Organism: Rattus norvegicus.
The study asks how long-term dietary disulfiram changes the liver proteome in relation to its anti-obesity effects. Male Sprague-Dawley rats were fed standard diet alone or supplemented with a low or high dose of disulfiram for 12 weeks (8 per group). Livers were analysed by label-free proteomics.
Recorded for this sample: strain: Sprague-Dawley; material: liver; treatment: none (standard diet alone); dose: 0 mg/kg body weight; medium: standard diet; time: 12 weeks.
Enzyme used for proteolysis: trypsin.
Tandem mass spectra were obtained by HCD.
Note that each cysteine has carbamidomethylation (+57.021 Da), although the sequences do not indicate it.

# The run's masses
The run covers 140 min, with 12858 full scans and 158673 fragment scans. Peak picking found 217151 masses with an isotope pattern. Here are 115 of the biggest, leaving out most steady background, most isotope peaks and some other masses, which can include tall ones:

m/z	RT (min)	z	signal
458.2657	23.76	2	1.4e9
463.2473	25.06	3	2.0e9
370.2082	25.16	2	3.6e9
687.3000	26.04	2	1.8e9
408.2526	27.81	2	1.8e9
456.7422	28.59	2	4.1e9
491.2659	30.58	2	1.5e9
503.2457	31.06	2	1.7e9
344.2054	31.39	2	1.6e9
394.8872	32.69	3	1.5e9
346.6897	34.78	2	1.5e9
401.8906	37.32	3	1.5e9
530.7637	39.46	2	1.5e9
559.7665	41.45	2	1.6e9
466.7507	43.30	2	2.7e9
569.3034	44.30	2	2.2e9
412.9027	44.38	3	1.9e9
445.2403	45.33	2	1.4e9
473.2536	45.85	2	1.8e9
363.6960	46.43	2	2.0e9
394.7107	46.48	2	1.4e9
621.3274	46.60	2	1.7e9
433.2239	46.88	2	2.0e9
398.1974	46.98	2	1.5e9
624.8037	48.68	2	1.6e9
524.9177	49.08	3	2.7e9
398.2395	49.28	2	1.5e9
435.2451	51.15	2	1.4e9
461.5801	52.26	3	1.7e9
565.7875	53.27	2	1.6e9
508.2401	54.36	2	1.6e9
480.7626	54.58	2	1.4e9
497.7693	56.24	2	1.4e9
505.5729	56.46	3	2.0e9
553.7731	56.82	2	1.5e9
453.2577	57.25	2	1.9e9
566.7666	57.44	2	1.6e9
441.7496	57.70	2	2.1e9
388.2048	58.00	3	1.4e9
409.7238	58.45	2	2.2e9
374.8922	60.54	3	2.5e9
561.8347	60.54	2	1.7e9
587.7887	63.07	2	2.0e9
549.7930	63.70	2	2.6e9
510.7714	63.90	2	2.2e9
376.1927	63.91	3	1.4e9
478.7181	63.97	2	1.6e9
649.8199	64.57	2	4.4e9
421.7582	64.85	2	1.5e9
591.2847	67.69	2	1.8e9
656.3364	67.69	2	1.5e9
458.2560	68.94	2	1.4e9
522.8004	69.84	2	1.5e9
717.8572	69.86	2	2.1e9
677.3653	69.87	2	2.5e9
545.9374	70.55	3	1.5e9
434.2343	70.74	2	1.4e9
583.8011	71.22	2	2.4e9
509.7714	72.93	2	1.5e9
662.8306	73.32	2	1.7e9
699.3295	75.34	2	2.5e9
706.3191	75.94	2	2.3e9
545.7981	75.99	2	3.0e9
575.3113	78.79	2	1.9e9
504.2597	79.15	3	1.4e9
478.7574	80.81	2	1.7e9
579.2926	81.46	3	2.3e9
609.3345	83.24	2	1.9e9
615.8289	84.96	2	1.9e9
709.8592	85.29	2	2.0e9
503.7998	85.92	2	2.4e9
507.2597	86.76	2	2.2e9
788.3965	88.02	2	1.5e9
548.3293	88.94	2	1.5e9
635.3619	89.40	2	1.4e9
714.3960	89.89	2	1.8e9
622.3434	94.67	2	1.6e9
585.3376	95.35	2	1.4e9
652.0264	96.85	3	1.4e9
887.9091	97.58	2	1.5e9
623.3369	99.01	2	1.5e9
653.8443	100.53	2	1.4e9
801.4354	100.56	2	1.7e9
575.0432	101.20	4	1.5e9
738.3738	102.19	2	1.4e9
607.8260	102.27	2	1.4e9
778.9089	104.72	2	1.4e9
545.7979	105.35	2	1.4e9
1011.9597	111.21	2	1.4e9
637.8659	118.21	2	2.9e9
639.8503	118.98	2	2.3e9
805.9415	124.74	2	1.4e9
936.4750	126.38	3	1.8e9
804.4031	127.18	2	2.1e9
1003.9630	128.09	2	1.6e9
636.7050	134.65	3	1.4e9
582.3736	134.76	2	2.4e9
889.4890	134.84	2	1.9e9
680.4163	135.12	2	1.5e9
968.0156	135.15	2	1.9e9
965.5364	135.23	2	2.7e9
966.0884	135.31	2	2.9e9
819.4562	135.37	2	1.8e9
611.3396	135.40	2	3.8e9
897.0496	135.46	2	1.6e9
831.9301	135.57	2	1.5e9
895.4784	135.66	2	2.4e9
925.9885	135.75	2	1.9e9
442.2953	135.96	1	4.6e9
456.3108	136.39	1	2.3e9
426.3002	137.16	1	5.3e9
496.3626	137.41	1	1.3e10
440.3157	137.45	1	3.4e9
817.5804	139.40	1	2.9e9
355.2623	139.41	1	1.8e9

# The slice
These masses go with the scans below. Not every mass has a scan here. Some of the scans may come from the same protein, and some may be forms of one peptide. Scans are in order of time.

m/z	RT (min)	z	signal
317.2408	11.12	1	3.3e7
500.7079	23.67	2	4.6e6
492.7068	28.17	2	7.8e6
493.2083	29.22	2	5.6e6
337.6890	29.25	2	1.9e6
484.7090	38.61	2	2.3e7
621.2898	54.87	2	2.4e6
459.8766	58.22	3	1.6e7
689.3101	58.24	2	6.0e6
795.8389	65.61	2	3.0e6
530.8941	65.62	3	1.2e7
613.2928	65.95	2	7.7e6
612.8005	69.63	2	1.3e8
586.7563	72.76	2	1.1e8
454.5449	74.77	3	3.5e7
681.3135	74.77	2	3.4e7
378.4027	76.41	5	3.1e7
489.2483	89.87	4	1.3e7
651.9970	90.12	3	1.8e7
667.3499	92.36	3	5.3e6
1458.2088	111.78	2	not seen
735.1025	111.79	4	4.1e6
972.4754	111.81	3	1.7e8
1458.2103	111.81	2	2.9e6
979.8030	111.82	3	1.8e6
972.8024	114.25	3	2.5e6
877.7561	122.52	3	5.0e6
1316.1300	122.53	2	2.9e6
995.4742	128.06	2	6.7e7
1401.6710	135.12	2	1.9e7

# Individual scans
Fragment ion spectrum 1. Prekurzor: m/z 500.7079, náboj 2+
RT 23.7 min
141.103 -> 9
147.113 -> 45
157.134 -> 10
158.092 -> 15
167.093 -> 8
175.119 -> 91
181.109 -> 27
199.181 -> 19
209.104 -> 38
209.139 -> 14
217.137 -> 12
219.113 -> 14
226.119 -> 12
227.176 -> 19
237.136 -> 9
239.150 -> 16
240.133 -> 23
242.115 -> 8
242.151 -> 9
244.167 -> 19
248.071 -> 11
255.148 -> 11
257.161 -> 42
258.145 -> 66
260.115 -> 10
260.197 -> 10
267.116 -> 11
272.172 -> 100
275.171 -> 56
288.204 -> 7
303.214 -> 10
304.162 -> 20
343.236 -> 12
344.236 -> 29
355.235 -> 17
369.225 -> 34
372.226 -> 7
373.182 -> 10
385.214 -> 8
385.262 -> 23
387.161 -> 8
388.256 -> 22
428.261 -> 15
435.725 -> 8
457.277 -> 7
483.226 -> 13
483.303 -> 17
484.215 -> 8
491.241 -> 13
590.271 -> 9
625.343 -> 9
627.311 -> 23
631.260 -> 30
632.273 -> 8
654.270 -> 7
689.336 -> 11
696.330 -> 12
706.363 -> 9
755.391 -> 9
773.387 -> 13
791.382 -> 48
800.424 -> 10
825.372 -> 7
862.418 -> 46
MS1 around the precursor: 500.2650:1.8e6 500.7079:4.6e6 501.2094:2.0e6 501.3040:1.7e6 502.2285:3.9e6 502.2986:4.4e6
Best hit: SCVM[+15.9949]M[+15.9949]QGR
Confidence: 75%
Protein: Purine nucleoside phosphorylase (Pnp, P85973), if the peptide is right
Peak assignments:
158.092: y1-NH3
175.119: y1
248.071: b2
590.271: y5-CH4SO
654.270: y5
689.336: y6-CH4SO

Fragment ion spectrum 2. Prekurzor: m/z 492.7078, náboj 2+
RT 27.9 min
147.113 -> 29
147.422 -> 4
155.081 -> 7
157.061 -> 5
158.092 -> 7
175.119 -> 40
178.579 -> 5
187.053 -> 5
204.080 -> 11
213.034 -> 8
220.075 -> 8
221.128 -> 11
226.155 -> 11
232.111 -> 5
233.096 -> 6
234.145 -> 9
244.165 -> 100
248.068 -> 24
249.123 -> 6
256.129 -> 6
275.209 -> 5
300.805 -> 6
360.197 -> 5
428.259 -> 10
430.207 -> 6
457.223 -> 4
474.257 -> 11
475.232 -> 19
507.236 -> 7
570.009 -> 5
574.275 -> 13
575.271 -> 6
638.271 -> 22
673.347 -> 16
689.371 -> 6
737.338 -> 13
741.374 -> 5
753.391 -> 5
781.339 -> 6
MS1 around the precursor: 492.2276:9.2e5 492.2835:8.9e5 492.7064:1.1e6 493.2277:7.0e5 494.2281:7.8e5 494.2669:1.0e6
Best hit: SCVMM[+15.9949]QGR
Confidence: 90%
Other contenders: SCVM[+15.9949]MQGR (prob. 10%)
Protein: Purine nucleoside phosphorylase (Pnp, P85973)
Peak assignments for the leading candidate:
158.092: y1-NH3
175.119: y1
220.075: a2
248.068: b2
360.197: y3
507.236: y4
574.275: y5-CH4SO
638.271: y5
737.338: y6

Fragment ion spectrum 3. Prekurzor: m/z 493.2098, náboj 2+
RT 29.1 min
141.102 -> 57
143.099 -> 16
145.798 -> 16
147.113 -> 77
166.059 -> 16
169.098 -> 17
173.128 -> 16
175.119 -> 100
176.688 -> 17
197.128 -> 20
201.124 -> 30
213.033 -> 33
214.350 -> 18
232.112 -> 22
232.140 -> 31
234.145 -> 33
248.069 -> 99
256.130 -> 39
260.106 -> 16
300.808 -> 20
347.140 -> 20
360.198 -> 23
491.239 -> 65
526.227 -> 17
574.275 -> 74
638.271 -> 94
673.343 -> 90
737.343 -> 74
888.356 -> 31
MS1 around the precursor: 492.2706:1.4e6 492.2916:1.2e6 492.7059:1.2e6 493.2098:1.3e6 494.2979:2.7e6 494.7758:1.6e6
Best hit: SCVM[+15.9949]MQGR via the M+1 peak
Confidence: 95%
Protein: Purine nucleoside phosphorylase (Pnp, P85973)
Peak assignments:
175.119: y1
232.112: internal CV-CO
232.140: y2
248.069: b2
260.106: internal CV
347.140: b3
360.198: y3
491.239: y4
574.275: y5-CH4SO
638.271: y5
673.343: y6-CH4SO
737.343: y6

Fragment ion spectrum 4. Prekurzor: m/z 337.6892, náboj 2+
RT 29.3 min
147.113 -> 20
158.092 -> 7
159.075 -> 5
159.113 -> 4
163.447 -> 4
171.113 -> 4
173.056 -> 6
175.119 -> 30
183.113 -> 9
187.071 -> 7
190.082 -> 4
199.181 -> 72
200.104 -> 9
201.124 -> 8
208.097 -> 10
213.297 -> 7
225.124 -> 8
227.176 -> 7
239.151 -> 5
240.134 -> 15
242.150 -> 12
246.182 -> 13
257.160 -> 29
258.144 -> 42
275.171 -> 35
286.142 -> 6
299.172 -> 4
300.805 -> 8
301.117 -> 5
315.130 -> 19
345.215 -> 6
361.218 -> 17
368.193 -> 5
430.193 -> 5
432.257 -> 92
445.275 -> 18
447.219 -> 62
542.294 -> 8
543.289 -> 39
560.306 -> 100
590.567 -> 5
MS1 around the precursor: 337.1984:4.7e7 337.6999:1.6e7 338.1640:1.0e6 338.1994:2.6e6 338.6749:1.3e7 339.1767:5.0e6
Best hit: unknown

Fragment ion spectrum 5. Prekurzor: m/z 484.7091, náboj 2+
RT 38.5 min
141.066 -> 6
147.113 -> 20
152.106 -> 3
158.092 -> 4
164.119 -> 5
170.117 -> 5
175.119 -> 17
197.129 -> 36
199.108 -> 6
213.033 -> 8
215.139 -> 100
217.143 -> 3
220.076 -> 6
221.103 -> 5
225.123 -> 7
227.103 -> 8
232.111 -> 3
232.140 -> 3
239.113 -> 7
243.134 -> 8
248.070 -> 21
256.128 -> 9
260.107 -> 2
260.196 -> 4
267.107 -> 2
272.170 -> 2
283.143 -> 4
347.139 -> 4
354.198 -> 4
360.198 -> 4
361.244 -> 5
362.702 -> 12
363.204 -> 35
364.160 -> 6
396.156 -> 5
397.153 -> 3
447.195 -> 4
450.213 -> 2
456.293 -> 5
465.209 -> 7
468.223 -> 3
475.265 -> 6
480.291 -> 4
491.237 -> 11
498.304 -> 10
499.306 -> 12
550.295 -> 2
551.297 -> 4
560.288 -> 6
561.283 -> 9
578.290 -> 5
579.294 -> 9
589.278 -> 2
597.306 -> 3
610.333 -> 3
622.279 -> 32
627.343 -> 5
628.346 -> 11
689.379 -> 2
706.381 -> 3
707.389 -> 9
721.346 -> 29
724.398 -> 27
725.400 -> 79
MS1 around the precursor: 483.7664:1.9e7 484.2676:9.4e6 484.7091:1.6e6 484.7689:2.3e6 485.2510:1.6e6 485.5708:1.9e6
Relative to scan 2, this peptide measures about 16.00 Da lighter. Recurring here: scan 2's b2, y1 and y3. Shifted by that mass: scan 2's y4 to 491.237, y5 to 622.279, y6 to 721.346.
Best hit: SCVMMQGR
Confidence: 99%
Protein: Purine nucleoside phosphorylase (Pnp, P85973)
Peak assignments:
158.092: y1-NH3
175.119: y1
220.076: a2
232.140: y2
248.070: b2
347.139: b3
360.198: y3
491.237: y4
622.279: y5
721.346: y6

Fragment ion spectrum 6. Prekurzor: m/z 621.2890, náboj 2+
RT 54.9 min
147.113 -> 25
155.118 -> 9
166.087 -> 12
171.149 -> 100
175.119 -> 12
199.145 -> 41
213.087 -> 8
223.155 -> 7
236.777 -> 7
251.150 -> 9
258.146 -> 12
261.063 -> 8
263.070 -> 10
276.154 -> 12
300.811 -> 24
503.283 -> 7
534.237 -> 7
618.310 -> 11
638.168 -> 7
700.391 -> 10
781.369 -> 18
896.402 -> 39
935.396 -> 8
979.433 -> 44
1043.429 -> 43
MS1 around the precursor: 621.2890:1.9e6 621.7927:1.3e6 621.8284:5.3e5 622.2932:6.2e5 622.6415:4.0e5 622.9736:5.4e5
Best hit: VVM[+15.9949]DYN[+0.9840]NLEK
Confidence: 90%
Other contenders: VVM[+15.9949]DYNN[+0.9840]LEK (prob. 5%)
Protein: Purine nucleoside phosphorylase (Pnp, P85973)
Peak assignments for the leading candidate:
147.113: y1
171.149: a2
199.145: b2
258.146: y2-H2O
263.070: internal M[+15.9949]D
276.154: y2
503.283: y4
618.310: y5
781.369: y6
896.402: y7
979.433: y8-CH4SO
1043.429: y8

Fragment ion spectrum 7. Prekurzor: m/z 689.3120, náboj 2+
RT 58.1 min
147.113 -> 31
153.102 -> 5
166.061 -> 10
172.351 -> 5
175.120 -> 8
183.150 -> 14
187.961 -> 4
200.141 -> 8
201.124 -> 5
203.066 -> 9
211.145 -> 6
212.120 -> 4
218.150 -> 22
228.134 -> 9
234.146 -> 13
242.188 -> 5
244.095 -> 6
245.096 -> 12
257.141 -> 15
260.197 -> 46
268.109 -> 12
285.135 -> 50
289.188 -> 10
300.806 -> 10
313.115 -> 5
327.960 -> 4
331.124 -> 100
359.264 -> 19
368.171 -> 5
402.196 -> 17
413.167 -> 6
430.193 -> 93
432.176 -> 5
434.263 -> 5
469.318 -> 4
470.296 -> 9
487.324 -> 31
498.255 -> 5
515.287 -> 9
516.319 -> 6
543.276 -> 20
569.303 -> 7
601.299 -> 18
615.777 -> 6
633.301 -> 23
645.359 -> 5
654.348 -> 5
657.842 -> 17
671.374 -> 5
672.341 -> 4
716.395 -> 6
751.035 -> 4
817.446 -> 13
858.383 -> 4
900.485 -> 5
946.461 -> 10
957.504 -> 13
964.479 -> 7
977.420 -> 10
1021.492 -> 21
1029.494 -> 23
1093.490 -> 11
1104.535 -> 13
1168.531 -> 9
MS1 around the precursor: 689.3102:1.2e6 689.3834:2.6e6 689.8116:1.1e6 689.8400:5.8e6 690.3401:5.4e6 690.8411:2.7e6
Best hit: FHM[+15.9949]YEGYSLSK
Confidence: 99%
Protein: Purine nucleoside phosphorylase (Pnp, P85973)
Peak assignments:
147.113: y1
234.146: y2
257.141: a2
285.135: b2
368.171: b3-CH4SO
432.176: b3
434.263: y4
615.777: y10++
654.348: y6
946.461: y8
1029.494: y9-CH4SO
1093.490: y9
Likely interfering peptide: LPM[+15.9949]GM[+15.9949]TAENLAAK/2 at m/z 689.84, with b2 211.145, y2 218.150, y3 289.188, y5 516.319, y6 645.359, y7 716.395, y8 817.446, y9 964.479, y11 1168.531

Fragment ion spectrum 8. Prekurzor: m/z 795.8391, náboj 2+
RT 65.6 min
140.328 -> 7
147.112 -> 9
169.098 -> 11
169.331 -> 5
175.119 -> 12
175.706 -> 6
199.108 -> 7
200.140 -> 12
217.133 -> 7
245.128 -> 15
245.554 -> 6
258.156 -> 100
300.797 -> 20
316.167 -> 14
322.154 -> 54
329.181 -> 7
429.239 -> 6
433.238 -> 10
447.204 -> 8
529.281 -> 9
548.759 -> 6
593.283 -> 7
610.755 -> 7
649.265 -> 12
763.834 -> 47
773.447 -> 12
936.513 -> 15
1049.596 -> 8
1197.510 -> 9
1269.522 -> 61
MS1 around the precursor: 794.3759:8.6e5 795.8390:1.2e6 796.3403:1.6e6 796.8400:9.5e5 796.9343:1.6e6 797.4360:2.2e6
Best hit: FPAMSDAYDRDM[+15.9949]R
Confidence: 99%
Protein: Purine nucleoside phosphorylase (Pnp, P85973)
Peak assignments:
175.119: y1
217.133: a2
245.128: b2
258.156: y2-CH4SO
316.167: b3
322.154: y2
447.204: b4
529.281: y4-CH4SO
593.283: y4
649.265: b6
763.834: prec-CH4SO++
1269.522: b11

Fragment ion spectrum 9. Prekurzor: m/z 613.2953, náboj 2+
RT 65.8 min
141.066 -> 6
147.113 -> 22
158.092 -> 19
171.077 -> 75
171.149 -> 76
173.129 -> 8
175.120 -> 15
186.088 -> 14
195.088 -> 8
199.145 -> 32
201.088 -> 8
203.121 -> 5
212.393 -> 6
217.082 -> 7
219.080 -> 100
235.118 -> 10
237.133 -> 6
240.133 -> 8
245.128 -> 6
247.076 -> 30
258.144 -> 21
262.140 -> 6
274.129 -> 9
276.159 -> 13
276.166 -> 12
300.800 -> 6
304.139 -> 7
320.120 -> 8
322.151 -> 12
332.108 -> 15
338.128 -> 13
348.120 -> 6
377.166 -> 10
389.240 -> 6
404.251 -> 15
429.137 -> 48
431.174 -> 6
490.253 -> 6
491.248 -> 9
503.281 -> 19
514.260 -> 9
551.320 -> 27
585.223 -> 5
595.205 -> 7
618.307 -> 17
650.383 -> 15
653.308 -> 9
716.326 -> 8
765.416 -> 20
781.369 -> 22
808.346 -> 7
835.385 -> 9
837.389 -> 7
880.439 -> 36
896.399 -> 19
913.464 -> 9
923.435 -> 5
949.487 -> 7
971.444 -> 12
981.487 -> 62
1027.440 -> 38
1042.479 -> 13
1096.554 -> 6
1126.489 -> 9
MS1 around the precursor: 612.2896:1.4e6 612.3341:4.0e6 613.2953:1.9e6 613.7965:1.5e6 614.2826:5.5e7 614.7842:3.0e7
Compared with scan 6, the neutral mass is about 15.99 Da lighter. Shared peaks include that scan's b2, y1, y2, y4, y5, y6 and y7. Shifted by that mass: scan 6's y8 to 1027.440.
Best hit: VVMDYN[+0.9840]NLEK
Confidence: 95%
Protein: Purine nucleoside phosphorylase (Pnp, P85973)
Peak assignments:
147.113: y1
171.149: a2
199.145: b2
258.144: y2-H2O
276.159: y2
389.240: y3
503.281: y4
618.307: y5
781.369: y6
896.399: y7
1027.440: y8

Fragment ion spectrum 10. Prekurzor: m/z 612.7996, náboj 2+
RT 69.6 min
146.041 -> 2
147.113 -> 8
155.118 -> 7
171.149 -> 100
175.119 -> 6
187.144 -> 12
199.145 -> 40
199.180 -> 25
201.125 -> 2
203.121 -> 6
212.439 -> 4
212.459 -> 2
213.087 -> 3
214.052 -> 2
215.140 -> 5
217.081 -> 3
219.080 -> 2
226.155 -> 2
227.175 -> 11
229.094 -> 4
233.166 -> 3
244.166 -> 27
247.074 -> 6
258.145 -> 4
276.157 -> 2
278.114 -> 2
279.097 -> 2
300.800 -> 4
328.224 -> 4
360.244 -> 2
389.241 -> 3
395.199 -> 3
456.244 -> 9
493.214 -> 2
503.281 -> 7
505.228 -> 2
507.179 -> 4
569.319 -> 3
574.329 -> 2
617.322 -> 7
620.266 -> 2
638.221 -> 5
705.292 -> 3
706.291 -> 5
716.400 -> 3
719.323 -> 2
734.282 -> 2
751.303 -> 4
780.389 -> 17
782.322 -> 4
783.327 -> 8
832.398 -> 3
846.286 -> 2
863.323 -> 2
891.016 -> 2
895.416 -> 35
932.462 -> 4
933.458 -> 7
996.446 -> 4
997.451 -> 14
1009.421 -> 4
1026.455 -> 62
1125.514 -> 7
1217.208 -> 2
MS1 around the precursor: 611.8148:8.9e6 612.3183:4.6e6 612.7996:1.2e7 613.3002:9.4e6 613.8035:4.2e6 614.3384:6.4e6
Against scan 9, this peptide measures about 0.99 Da lighter. The peaks in common include scan 9's b2, y1, y2, y3 and y4. Shifted by that mass: scan 9's y5 to 617.322, y6 to 780.389, y7 to 895.416, y8 to 1026.455.
Best hit: VVMDYNNLEK
Confidence: 99%
Protein: Purine nucleoside phosphorylase (Pnp, P85973)
Peak assignments:
147.113: y1
171.149: a2
199.145: b2
219.080: internal MD-CO
229.094: internal NN
247.074: internal MD
258.145: y2-H2O
276.157: y2
278.114: internal YN
279.097: internal DY
389.241: y3
503.281: y4
507.179: internal DYNN
617.322: y5
705.292: b6-NH3
780.389: y6
895.416: y7
1009.421: y8-NH3
1026.455: y8
1125.514: y9

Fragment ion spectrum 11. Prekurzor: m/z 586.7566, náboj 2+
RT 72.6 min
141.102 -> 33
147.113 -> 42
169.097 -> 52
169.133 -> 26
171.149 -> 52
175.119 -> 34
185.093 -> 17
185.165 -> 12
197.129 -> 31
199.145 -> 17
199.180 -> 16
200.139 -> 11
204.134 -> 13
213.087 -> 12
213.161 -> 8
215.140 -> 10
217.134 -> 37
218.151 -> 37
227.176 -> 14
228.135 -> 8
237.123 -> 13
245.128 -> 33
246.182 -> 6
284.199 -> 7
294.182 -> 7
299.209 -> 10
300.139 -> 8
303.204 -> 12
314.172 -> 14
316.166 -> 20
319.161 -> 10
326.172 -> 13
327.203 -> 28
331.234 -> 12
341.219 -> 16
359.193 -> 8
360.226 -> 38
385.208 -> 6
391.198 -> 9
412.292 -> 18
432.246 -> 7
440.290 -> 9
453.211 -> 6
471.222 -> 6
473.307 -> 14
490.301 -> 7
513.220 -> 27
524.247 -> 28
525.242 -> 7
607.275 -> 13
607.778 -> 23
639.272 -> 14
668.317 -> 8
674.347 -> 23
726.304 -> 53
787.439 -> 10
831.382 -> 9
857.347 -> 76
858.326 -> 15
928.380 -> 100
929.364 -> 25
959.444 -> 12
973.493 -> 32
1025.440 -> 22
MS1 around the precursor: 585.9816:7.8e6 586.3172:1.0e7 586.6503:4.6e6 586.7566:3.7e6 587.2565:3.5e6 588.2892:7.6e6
Relative to scan 8, this peptide measures about 418.16 Da lighter. Shared peaks include that scan's b2, b3 and y1.
Best hit: FPAMSDAYDR
Confidence: 99%
Protein: Purine nucleoside phosphorylase (Pnp, P85973)
Peak assignments:
175.119: y1
217.134: a2
245.128: b2
300.139: internal PAM
316.166: b3
453.211: y3
513.220: y9++
524.247: y4
639.272: y5
726.304: y6
857.347: y7
928.380: y8
1025.440: y9
Likely interfering peptide: VVDALGNAIDGK/2 at m/z 586.32, with y1 147.113, b2 199.145, y2 204.134, b3 314.172, y3 319.161, b4 385.208, y4 432.246, y7 674.347, y10 973.493

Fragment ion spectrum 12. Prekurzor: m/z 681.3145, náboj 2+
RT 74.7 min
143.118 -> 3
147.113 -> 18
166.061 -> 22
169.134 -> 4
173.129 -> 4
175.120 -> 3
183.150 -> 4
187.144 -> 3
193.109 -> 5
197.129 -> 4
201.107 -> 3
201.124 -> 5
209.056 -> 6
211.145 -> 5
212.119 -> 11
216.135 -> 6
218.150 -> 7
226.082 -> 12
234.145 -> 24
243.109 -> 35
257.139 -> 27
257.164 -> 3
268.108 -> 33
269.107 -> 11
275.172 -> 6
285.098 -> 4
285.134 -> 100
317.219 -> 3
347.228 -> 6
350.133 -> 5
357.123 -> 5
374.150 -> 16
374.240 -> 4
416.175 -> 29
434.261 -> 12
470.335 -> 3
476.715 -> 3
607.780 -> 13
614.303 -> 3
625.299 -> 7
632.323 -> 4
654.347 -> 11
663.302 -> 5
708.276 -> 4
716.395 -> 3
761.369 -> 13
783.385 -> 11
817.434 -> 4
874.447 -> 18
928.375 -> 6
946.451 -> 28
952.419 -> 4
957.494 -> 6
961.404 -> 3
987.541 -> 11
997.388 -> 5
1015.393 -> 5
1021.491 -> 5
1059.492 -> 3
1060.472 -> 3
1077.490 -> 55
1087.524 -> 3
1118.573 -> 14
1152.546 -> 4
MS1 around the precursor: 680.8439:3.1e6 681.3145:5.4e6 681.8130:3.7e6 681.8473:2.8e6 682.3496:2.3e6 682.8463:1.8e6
Against scan 7, this peptide measures about 16.00 Da lighter. The peaks in common include scan 7's b2, y1, y2, y4, y6 and y8. Moved by the same mass, divided by the ion's charge: scan 7's b3 to 416.175, y9 to 1077.490, y10++ to 607.780.
Best hit: FHMYEGYSLSK
Confidence: 99%
Protein: Purine nucleoside phosphorylase (Pnp, P85973)
Peak assignments:
147.113: y1
173.129: internal SL-CO
201.124: internal SL
216.135: y2-H2O
234.145: y2
257.139: a2
269.107: internal HM
285.134: b2
347.228: y3
350.133: internal YEG
374.150: b6-H2O++
416.175: b3
434.261: y4
607.780: y10++
654.347: y6
708.276: b5
783.385: y7
946.451: y8
997.388: b8-H2O
1015.393: b8
1060.472: y9-NH3
1077.490: y9
Likely interfering peptide: NQMLIEEEVQK/2 at m/z 680.84, with b2 243.109, y2 275.172, y3 374.240, y5 632.323, y6 761.369, y7 874.447, y8 987.541, y9 1118.573

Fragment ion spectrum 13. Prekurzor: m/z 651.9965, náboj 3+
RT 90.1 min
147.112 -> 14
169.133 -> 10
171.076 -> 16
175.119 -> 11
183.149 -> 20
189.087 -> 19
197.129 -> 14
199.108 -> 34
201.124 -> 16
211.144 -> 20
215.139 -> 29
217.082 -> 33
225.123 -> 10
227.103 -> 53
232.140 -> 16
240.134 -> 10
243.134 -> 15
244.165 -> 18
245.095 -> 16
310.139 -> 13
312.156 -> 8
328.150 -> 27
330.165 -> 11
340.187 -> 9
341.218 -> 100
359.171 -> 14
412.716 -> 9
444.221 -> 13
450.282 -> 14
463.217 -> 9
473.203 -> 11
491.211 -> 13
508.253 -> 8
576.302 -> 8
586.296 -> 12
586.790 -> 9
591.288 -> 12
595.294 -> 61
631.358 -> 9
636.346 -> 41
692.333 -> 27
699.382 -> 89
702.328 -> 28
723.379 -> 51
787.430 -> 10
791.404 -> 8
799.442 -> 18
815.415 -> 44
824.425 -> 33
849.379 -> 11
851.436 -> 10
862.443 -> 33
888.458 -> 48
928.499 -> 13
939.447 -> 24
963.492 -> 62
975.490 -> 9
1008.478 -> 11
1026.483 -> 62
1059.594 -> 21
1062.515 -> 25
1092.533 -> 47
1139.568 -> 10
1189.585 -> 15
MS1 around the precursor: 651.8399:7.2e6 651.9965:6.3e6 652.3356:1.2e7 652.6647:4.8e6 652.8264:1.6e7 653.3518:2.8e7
Best hit: TDLEKDIISDTSGEFRK
Confidence: 99%
Protein: Annexin A2 (Anxa2, Q07936)
Peak assignments:
147.112: y1
189.087: a2
217.082: b2
312.156: b3-H2O
330.165: b3
412.716: y7++
450.282: y3
636.346: y5
702.328: b6
723.379: y6
815.415: b7
824.425: y7
928.499: b8
939.447: y8
1008.478: y9-H2O
1026.483: y9
1139.568: y10
Likely interfering peptide: ELSSPVTFPDGR/2 at m/z 652.83, with y1 175.119, y2 232.140, b2 243.134, y4 444.221, y5 591.288, y6 692.333, y7 791.404, y8 888.458, y9 975.490, y10 1062.515

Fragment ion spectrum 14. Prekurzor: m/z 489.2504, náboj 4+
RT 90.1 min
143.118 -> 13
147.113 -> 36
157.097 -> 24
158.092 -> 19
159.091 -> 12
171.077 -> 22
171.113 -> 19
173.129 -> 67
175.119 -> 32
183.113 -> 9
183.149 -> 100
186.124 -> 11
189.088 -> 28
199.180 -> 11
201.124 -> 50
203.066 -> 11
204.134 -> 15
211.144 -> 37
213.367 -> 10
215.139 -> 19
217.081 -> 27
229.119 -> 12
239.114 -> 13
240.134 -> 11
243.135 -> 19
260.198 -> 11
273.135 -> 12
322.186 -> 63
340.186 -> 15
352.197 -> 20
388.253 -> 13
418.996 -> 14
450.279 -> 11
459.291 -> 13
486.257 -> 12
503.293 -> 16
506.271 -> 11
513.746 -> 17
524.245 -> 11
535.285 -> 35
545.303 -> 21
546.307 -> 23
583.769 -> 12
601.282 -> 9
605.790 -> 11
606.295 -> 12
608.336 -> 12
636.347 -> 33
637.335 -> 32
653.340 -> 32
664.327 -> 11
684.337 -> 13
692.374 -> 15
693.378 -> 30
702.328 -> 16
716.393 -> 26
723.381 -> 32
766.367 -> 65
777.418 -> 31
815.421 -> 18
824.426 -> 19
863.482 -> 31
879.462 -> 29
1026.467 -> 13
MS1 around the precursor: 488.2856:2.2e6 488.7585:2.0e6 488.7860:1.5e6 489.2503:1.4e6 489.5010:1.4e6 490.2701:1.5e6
The same neutral mass as scan 13, in a different charge state and at about the same time. Recurring here: that scan's b6, b7, y1, y3, y5, y6, y7 and y9.
Best hit: TDLEKDIISDTSGEFRK
Confidence: 99%
Protein: Annexin A2 (Anxa2, Q07936)
Peak assignments:
147.113: y1
189.088: a2
217.081: b2
450.279: y3
513.746: y9++
636.347: y5
684.337: y12++
702.328: b6
723.381: y6
815.421: b7
824.426: y7
1026.467: y9
Likely interfering peptide: THLPGFVEQAGALK/3 at m/z 489.94, with b2 239.114, y2 260.198, b3 352.197, y4 388.253, y5 459.291, b5 506.271, b6 653.340, y7 716.393

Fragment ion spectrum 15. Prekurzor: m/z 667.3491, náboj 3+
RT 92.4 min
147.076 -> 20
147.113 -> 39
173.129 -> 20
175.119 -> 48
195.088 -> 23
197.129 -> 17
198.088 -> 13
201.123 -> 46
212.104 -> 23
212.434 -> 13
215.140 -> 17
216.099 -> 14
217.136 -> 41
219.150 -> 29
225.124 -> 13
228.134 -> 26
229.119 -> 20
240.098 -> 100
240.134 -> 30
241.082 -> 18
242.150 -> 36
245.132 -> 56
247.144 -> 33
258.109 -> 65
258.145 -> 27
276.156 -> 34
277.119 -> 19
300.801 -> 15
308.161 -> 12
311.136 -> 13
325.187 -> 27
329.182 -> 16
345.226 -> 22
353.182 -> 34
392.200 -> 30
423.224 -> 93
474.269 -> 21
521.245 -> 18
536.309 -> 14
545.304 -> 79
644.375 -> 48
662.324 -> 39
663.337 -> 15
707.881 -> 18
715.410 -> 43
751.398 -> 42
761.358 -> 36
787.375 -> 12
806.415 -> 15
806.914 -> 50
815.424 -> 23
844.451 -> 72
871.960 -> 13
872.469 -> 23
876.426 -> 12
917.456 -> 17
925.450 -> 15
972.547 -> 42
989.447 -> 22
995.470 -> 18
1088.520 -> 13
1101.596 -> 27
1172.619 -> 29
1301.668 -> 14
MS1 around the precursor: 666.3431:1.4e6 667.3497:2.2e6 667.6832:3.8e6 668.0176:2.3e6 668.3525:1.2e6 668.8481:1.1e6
Best hit: EQIQSLEAEKEAVAEAVR
Confidence: 99%
Protein: Serine--tRNA ligase, mitochondrial (Sars2, D3ZM09)
Peak assignments:
173.129: internal SL-CO
175.119: y1
198.088: internal QS-H2O
201.123: internal SL
216.099: internal QS
240.098: b2-H2O
240.134: internal EK-H2O
241.082: b2-NH3
242.150: internal QI
258.109: b2
258.145: internal EK
329.182: internal IQS
345.226: y3
353.182: b3-H2O
474.269: y4
545.304: y5
644.375: y6
707.881: y13++
715.410: y7
751.398: y14++
806.415: y15-H2O++
806.914: y15-NH3++
815.424: y15++
844.451: y8
871.960: y16++
872.469: y16++ isotope
972.547: y9
1101.596: y10
1172.619: y11
1301.668: y12

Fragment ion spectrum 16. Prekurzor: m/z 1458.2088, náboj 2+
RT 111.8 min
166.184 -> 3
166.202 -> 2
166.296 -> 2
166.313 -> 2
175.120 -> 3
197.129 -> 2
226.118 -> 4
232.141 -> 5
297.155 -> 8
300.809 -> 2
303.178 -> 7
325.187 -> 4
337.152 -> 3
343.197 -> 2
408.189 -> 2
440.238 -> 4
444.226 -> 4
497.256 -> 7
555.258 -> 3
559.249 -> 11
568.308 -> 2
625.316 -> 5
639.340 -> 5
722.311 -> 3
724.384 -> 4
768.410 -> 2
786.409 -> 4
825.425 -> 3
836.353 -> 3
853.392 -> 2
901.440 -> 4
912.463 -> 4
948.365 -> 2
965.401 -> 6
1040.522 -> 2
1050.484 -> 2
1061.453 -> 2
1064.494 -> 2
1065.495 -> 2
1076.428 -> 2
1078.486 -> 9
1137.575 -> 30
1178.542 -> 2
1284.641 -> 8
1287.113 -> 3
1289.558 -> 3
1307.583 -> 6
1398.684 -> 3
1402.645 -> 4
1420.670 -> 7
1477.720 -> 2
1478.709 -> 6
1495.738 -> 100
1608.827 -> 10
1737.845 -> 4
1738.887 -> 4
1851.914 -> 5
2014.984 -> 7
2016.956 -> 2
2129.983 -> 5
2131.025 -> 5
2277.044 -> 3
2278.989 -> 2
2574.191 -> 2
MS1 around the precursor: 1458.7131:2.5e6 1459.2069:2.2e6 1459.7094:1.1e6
Best hit: LTQPQAFDYNEIPNFPQSTVQGHAGR
Confidence: 99%
Protein: Purine nucleoside phosphorylase (Pnp, P85973)
Peak assignments:
175.120: y1
197.129: b2-H2O
226.118: internal QP
232.141: y2
297.155: internal PQA
303.178: y3
325.187: b3-H2O
343.197: b3
440.238: y4
444.226: internal PQAF
497.256: y5
559.249: internal PQAFD
568.308: b5
625.316: y6
639.340: b6
722.311: internal PQAFDY
724.384: y7
768.410: b7-H2O
786.409: b7
825.425: y8
901.440: b8
912.463: y9
1040.522: y10
1064.494: b9
1065.495: y19++
1137.575: y11
1178.542: b10
1284.641: y12
1287.113: y23++
1289.558: b11-H2O
1307.583: b11
1398.684: y13
1402.645: b12-H2O
1420.670: b12
1477.720: y14-H2O
1478.709: y14-NH3
1495.738: y14
1608.827: y15
1737.845: y16
1851.914: y17
2014.984: y18
2129.983: y19
2277.044: y20

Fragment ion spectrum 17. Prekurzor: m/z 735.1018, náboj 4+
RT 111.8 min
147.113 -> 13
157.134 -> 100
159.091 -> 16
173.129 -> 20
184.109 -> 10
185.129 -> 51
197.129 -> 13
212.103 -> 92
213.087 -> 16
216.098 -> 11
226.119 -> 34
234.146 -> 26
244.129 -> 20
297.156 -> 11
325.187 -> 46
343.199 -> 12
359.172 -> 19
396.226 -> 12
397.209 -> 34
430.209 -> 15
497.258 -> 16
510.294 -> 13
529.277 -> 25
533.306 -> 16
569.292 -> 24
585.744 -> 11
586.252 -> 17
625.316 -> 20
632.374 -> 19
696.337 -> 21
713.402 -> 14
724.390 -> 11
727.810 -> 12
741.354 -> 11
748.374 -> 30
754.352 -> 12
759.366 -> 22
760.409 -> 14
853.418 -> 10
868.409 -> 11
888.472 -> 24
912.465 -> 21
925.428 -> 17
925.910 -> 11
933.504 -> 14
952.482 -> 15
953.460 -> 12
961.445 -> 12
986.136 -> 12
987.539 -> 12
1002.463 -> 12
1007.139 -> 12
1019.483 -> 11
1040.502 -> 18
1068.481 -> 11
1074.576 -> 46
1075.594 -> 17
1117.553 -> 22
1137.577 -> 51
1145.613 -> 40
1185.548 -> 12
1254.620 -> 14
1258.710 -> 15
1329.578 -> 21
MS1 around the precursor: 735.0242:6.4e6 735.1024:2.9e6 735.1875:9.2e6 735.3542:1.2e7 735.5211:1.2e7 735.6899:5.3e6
Best hit: LTQPQAFDYNEIPNFPQSTVQGHAGR + a sodium ion in place of a proton (+21.982 Da) (site open)
Confidence: 40%
Protein: Purine nucleoside phosphorylase (Pnp, P85973), if the peptide is right
Peak assignments:
197.129: b2-H2O
297.156: internal PQA
325.187: b3-H2O
343.199: b3
359.172: internal PNF
497.258: y5
569.292: y11++
625.316: y6
724.390: y7
748.374: y14++
912.465: y9
1068.481: b9-H2O
1137.577: y11
1185.548: y21++
1329.578: b11

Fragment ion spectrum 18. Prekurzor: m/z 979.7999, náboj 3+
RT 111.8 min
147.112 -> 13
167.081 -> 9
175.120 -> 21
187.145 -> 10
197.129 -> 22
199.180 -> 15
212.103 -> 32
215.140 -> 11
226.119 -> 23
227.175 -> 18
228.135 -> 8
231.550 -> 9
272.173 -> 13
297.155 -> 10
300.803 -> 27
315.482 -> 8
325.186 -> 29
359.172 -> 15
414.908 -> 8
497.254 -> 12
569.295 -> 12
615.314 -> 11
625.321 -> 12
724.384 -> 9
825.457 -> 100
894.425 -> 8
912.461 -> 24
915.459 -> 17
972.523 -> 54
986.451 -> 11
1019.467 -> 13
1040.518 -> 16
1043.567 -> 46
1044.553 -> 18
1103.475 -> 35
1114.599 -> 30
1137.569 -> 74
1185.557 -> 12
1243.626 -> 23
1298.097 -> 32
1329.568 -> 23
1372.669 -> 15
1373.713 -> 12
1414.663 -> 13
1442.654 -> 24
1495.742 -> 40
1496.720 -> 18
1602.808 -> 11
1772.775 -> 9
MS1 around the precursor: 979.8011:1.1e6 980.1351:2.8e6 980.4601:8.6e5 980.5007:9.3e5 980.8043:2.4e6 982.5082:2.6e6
Best hit: LTQPQAFDYNEIPNFPQSTVQGHAGR with a sodium ion in place of a proton (+21.982 Da) (unlocalised)
Confidence: 40%
Protein: Purine nucleoside phosphorylase (Pnp, P85973), if the peptide is right
Peak assignments:
175.120: y1
187.145: a2
197.129: b2-H2O
215.140: b2
297.155: internal PQA
325.186: b3-H2O
359.172: internal PNF
497.254: y5
569.295: y11++
625.321: y6
724.384: y7
912.461: y9
1040.518: y10
1137.569: y11
1185.557: y21++
1298.097: y23++
1329.568: b11
1414.663: a12
1442.654: b12
1495.742: y14

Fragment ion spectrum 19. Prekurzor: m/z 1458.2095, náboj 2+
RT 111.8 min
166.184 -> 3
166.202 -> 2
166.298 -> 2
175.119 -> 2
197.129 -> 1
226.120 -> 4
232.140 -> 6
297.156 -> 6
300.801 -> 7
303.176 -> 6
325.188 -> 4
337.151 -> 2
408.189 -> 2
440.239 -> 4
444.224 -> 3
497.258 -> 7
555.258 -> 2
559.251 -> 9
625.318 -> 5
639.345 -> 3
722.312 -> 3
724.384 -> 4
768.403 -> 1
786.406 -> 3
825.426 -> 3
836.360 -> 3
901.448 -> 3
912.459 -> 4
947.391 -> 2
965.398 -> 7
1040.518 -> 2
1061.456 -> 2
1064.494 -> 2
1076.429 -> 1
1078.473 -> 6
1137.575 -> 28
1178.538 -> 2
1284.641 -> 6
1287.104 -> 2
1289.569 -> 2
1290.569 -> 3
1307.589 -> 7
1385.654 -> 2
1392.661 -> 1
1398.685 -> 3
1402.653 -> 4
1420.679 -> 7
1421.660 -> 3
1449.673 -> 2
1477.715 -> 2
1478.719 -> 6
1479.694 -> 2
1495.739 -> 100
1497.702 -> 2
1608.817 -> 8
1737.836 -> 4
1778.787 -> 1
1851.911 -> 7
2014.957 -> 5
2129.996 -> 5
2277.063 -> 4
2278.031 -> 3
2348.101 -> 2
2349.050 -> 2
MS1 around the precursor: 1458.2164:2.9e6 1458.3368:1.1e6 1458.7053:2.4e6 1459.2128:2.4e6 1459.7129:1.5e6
The same precursor as scan 16 and at about the same time. The peaks in common include that scan's y14, y15, y16, y17, y18, y19, y20 and y23++.
Best hit: LTQPQAFDYNEIPNFPQSTVQGHAGR
Confidence: 99%
Protein: Purine nucleoside phosphorylase (Pnp, P85973)
Peak assignments:
175.119: y1
197.129: b2-H2O
226.120: internal QP
232.140: y2
297.156: internal PQA
303.176: y3
325.188: b3-H2O
440.239: y4
444.224: internal PQAF
497.258: y5
559.251: internal PQAFD
625.318: y6
639.345: b6
722.312: internal PQAFDY
724.384: y7
768.403: b7-H2O
786.406: b7
825.426: y8
901.448: b8
912.459: y9
1040.518: y10
1064.494: b9
1137.575: y11
1178.538: b10
1284.641: y12
1287.104: y23++
1289.569: b11-H2O
1290.569: b11-NH3
1307.589: b11
1392.661: y25-H2O++
1398.685: y13
1402.653: b12-H2O
1420.679: b12
1449.673: prec-NH3++
1477.715: y14-H2O
1478.719: y14-NH3
1495.739: y14
1608.817: y15
1737.836: y16
1851.911: y17
2014.957: y18
2129.996: y19
2277.063: y20
2348.101: y21

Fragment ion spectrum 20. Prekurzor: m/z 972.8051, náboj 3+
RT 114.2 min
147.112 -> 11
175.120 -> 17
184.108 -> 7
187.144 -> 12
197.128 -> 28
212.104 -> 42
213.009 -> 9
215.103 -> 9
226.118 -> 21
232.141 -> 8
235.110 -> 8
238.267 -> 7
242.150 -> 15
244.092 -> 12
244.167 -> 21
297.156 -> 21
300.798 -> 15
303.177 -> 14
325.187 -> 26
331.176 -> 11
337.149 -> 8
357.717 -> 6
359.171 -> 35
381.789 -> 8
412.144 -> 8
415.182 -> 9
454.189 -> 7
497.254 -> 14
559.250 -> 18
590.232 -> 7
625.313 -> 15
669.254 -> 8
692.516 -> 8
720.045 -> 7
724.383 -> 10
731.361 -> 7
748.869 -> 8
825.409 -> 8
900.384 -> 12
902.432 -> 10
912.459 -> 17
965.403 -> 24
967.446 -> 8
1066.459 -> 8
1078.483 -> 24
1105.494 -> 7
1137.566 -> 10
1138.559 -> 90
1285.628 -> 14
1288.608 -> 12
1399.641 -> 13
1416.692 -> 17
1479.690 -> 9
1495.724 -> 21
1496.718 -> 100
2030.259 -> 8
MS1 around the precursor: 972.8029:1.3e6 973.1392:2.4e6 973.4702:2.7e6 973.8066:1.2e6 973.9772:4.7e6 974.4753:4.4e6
Compared with scan 19, this peptide measures about 0.99 Da heavier. The peaks in common include that scan's y1, y2, y3, y5, y6, y7 and y9. Shifted by that mass: that scan's y11 to 1138.559, y12 to 1285.628, y14 to 1496.718.
Best hit: LTQPQAFDYNEIPNFPQ[+0.9840]STVQGHAGR
Confidence: 85%
Protein: Purine nucleoside phosphorylase (Pnp, P85973)
Peak assignments:
175.120: y1
184.108: internal PN-CO
187.144: a2
197.128: b2-H2O
212.104: internal PN
226.118: internal QP
232.141: y2
244.092: internal NE
297.156: internal PQA
303.177: y3
325.187: b3-H2O
359.171: internal PNF
415.182: internal PQ[+0.9840]ST
497.254: y5
559.250: internal PQAFD
625.313: y6
724.383: y7
748.869: y14++
912.459: y9
1138.559: y11
1285.628: y12
1479.690: y14-NH3
1496.718: y14

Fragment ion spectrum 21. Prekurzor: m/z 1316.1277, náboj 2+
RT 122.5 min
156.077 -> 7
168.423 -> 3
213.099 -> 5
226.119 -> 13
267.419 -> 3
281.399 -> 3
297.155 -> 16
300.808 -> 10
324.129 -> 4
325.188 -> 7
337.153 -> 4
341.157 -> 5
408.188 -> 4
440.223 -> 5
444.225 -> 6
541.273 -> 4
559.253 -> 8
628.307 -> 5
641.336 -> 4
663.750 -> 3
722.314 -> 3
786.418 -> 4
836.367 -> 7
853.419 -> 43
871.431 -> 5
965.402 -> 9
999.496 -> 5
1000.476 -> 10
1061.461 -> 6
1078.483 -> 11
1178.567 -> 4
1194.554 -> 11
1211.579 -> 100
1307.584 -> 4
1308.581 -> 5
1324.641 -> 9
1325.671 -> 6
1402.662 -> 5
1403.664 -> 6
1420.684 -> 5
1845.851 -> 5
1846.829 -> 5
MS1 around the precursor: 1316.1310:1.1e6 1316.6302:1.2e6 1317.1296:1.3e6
Against scan 16, the neutral mass is about 284.16 Da lighter. The peaks in common include scan 16's b7, b10, b11 and b12. Shifted by that mass: that scan's y4 to 156.077 (y1 here), y5 to 213.099 (y2 here), y6 to 341.157 (y3 here), y7 to 440.223 (y4 here), y8 to 541.273 (y5 here).
Best hit: LTQPQAFDYNEIPNFPQSTVQGH
Confidence: 99%
Protein: Purine nucleoside phosphorylase (Pnp, P85973)
Peak assignments:
156.077: y1
213.099: y2
226.119: internal QP
297.155: internal PQA
324.129: y3-NH3
325.188: b3-H2O
341.157: y3
440.223: y4
444.225: internal PQAF
541.273: y5
559.253: internal PQAFD
628.307: y6
722.314: internal PQAFDY
786.418: b7
853.419: y8
1000.476: y9
1178.567: b10
1194.554: y11-NH3
1211.579: y11
1307.584: b11
1308.581: b11 isotope
1324.641: y12
1402.662: b12-H2O
1403.664: b12-NH3
1420.684: b12
1845.851: y16

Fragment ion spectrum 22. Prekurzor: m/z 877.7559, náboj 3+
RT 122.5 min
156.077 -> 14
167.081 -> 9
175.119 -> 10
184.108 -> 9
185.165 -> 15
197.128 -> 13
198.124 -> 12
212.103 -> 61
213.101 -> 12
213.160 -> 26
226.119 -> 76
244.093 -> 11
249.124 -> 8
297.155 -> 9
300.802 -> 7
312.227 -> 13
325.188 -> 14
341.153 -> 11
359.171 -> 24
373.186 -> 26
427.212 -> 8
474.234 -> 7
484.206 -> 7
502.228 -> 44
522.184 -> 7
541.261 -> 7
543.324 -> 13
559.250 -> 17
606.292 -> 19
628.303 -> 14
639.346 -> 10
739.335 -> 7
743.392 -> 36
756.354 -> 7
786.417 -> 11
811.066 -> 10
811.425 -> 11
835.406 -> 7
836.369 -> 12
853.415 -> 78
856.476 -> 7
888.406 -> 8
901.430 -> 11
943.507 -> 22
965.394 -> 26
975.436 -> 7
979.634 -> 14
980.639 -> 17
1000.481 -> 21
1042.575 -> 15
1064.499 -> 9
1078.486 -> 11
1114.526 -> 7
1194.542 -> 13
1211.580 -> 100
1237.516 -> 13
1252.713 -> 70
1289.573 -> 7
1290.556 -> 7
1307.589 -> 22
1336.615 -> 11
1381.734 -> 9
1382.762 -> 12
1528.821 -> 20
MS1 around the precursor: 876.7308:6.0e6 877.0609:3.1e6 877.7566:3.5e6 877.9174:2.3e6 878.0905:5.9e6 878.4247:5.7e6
Same neutral mass as scan 21, at another charge and at about the same time. The peaks in common include scan 21's b11, y1, y2, y3, y6, y8, y9 and y11.
Best hit: LTQPQAFDYNEIPNFPQSTVQGH
Confidence: 99%
Protein: Purine nucleoside phosphorylase (Pnp, P85973)
Peak assignments:
156.077: y1
197.128: b2-H2O
198.124: internal QP-CO
212.103: y4-NH3++
213.101: y2
226.119: internal QP
244.093: internal NE
297.155: internal PQA
325.188: b3-H2O
341.153: y3
359.171: internal PNF
373.186: internal FPQ
427.212: y8++
522.184: internal DYNE
559.250: internal PQAFD
606.292: y11++
628.303: y6
639.346: b6
739.335: y7-NH3
756.354: y7
786.417: b7
835.406: y8-H2O
853.415: y8
901.430: b8
1000.481: y9
1064.499: b9
1114.526: y10
1194.542: y11-NH3
1211.580: y11
1289.573: b11-H2O
1290.556: b11-NH3
1307.589: b11

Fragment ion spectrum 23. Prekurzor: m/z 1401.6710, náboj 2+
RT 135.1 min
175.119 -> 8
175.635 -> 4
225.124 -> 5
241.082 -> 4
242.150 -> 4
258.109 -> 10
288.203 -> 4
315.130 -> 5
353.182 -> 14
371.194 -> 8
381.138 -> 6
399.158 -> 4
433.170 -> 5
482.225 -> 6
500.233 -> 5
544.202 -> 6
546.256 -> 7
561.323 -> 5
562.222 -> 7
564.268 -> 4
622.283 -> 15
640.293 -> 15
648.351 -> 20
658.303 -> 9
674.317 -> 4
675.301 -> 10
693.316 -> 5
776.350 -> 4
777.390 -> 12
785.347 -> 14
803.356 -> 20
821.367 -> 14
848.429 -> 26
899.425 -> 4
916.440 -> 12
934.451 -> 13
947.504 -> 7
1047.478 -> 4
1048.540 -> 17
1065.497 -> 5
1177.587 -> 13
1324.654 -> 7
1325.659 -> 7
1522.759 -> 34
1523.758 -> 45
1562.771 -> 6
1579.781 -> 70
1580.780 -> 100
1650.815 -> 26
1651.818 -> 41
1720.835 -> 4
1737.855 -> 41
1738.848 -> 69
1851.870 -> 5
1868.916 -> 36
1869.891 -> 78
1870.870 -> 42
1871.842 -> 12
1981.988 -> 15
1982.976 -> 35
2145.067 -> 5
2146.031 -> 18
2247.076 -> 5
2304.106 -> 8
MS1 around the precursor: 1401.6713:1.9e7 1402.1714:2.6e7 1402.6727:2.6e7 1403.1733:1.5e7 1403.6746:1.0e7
Best hit: ELQEGTYIMSAGPTFETVAESCLLR
Confidence: 99%
Protein: Purine nucleoside phosphorylase (Pnp, P85973)
Peak assignments:
175.119: y1
225.124: b2-H2O
242.150: internal LQ
258.109: internal QE
288.203: y2
315.130: internal QEG
353.182: b3-H2O
371.194: b3
482.225: b4-H2O
500.233: b4
561.323: y4
640.293: b6-H2O
648.351: y5
658.303: b6
777.390: y6
803.356: b7-H2O
821.367: b7
848.429: y7
916.440: b8-H2O
934.451: b8
947.504: y8
1047.478: b9-H2O
1048.540: y9
1065.497: b9
1177.587: y10
1324.654: y11
1325.659: y11 isotope
1522.759: y13
1523.758: y13 isotope
1562.771: y14-NH3
1579.781: y14
1580.780: y14 isotope
1650.815: y15
1651.818: y15 isotope
1720.835: y16-NH3
1737.855: y16
1738.848: y16 isotope
1851.870: y17-NH3
1981.988: y18

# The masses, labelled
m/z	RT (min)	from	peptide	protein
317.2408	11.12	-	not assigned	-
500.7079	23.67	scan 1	SCVM[+15.9949]M[+15.9949]QGR (uncertain)	Pnp, if the peptide is right
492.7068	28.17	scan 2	SCVMM[+15.9949]QGR (site uncertain)	Pnp
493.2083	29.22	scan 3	SCVM[+15.9949]MQGR via the M+1 peak	Pnp
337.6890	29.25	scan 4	not assigned	-
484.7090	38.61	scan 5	SCVMMQGR	Pnp
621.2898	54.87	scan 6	VVM[+15.9949]DYN[+0.9840]NLEK (site uncertain)	Pnp
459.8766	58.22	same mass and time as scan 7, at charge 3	FHM[+15.9949]YEGYSLSK	Pnp
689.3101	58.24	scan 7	FHM[+15.9949]YEGYSLSK	Pnp
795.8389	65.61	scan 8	FPAMSDAYDRDM[+15.9949]R	Pnp
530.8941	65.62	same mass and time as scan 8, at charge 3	FPAMSDAYDRDM[+15.9949]R	Pnp
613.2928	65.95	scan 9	VVMDYN[+0.9840]NLEK	Pnp
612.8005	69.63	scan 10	VVMDYNNLEK	Pnp
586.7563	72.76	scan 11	FPAMSDAYDR	Pnp
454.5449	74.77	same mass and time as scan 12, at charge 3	FHMYEGYSLSK	Pnp
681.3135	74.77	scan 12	FHMYEGYSLSK	Pnp
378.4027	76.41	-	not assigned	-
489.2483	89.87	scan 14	TDLEKDIISDTSGEFRK	Anxa2
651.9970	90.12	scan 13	TDLEKDIISDTSGEFRK	Anxa2
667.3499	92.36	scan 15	EQIQSLEAEKEAVAEAVR	Sars2
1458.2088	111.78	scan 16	LTQPQAFDYNEIPNFPQSTVQGHAGR	Pnp
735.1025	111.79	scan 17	LTQPQAFDYNEIPNFPQSTVQGHAGR with a sodium ion in place of a proton (+21.982 Da); the site is not settled (only a guess)	Pnp, if the peptide is right
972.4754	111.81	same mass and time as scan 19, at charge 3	LTQPQAFDYNEIPNFPQSTVQGHAGR	Pnp
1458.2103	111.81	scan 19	LTQPQAFDYNEIPNFPQSTVQGHAGR	Pnp
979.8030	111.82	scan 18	LTQPQAFDYNEIPNFPQSTVQGHAGR + a sodium ion in place of a proton (+21.982 Da) (site open) (only a guess)	Pnp, if the peptide is right
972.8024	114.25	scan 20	LTQPQAFDYNEIPNFPQ[+0.9840]STVQGHAGR	Pnp
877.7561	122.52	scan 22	LTQPQAFDYNEIPNFPQSTVQGH	Pnp
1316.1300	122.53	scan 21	LTQPQAFDYNEIPNFPQSTVQGH	Pnp
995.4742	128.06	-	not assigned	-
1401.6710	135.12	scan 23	ELQEGTYIMSAGPTFETVAESCLLR	Pnp

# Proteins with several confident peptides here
- Scans 2, 3, 5, 6, 7, 8, 9, 10, 11, 12, 16, 19, 20, 21, 22 and 23: 8 peptides of Purine nucleoside phosphorylase (Pnp, P85973). These scans cover residues 42-67, 77-95, 159-171, 186-210 and 245-254 of its 289 residues. Scans 1, 17 and 18 may belong here too.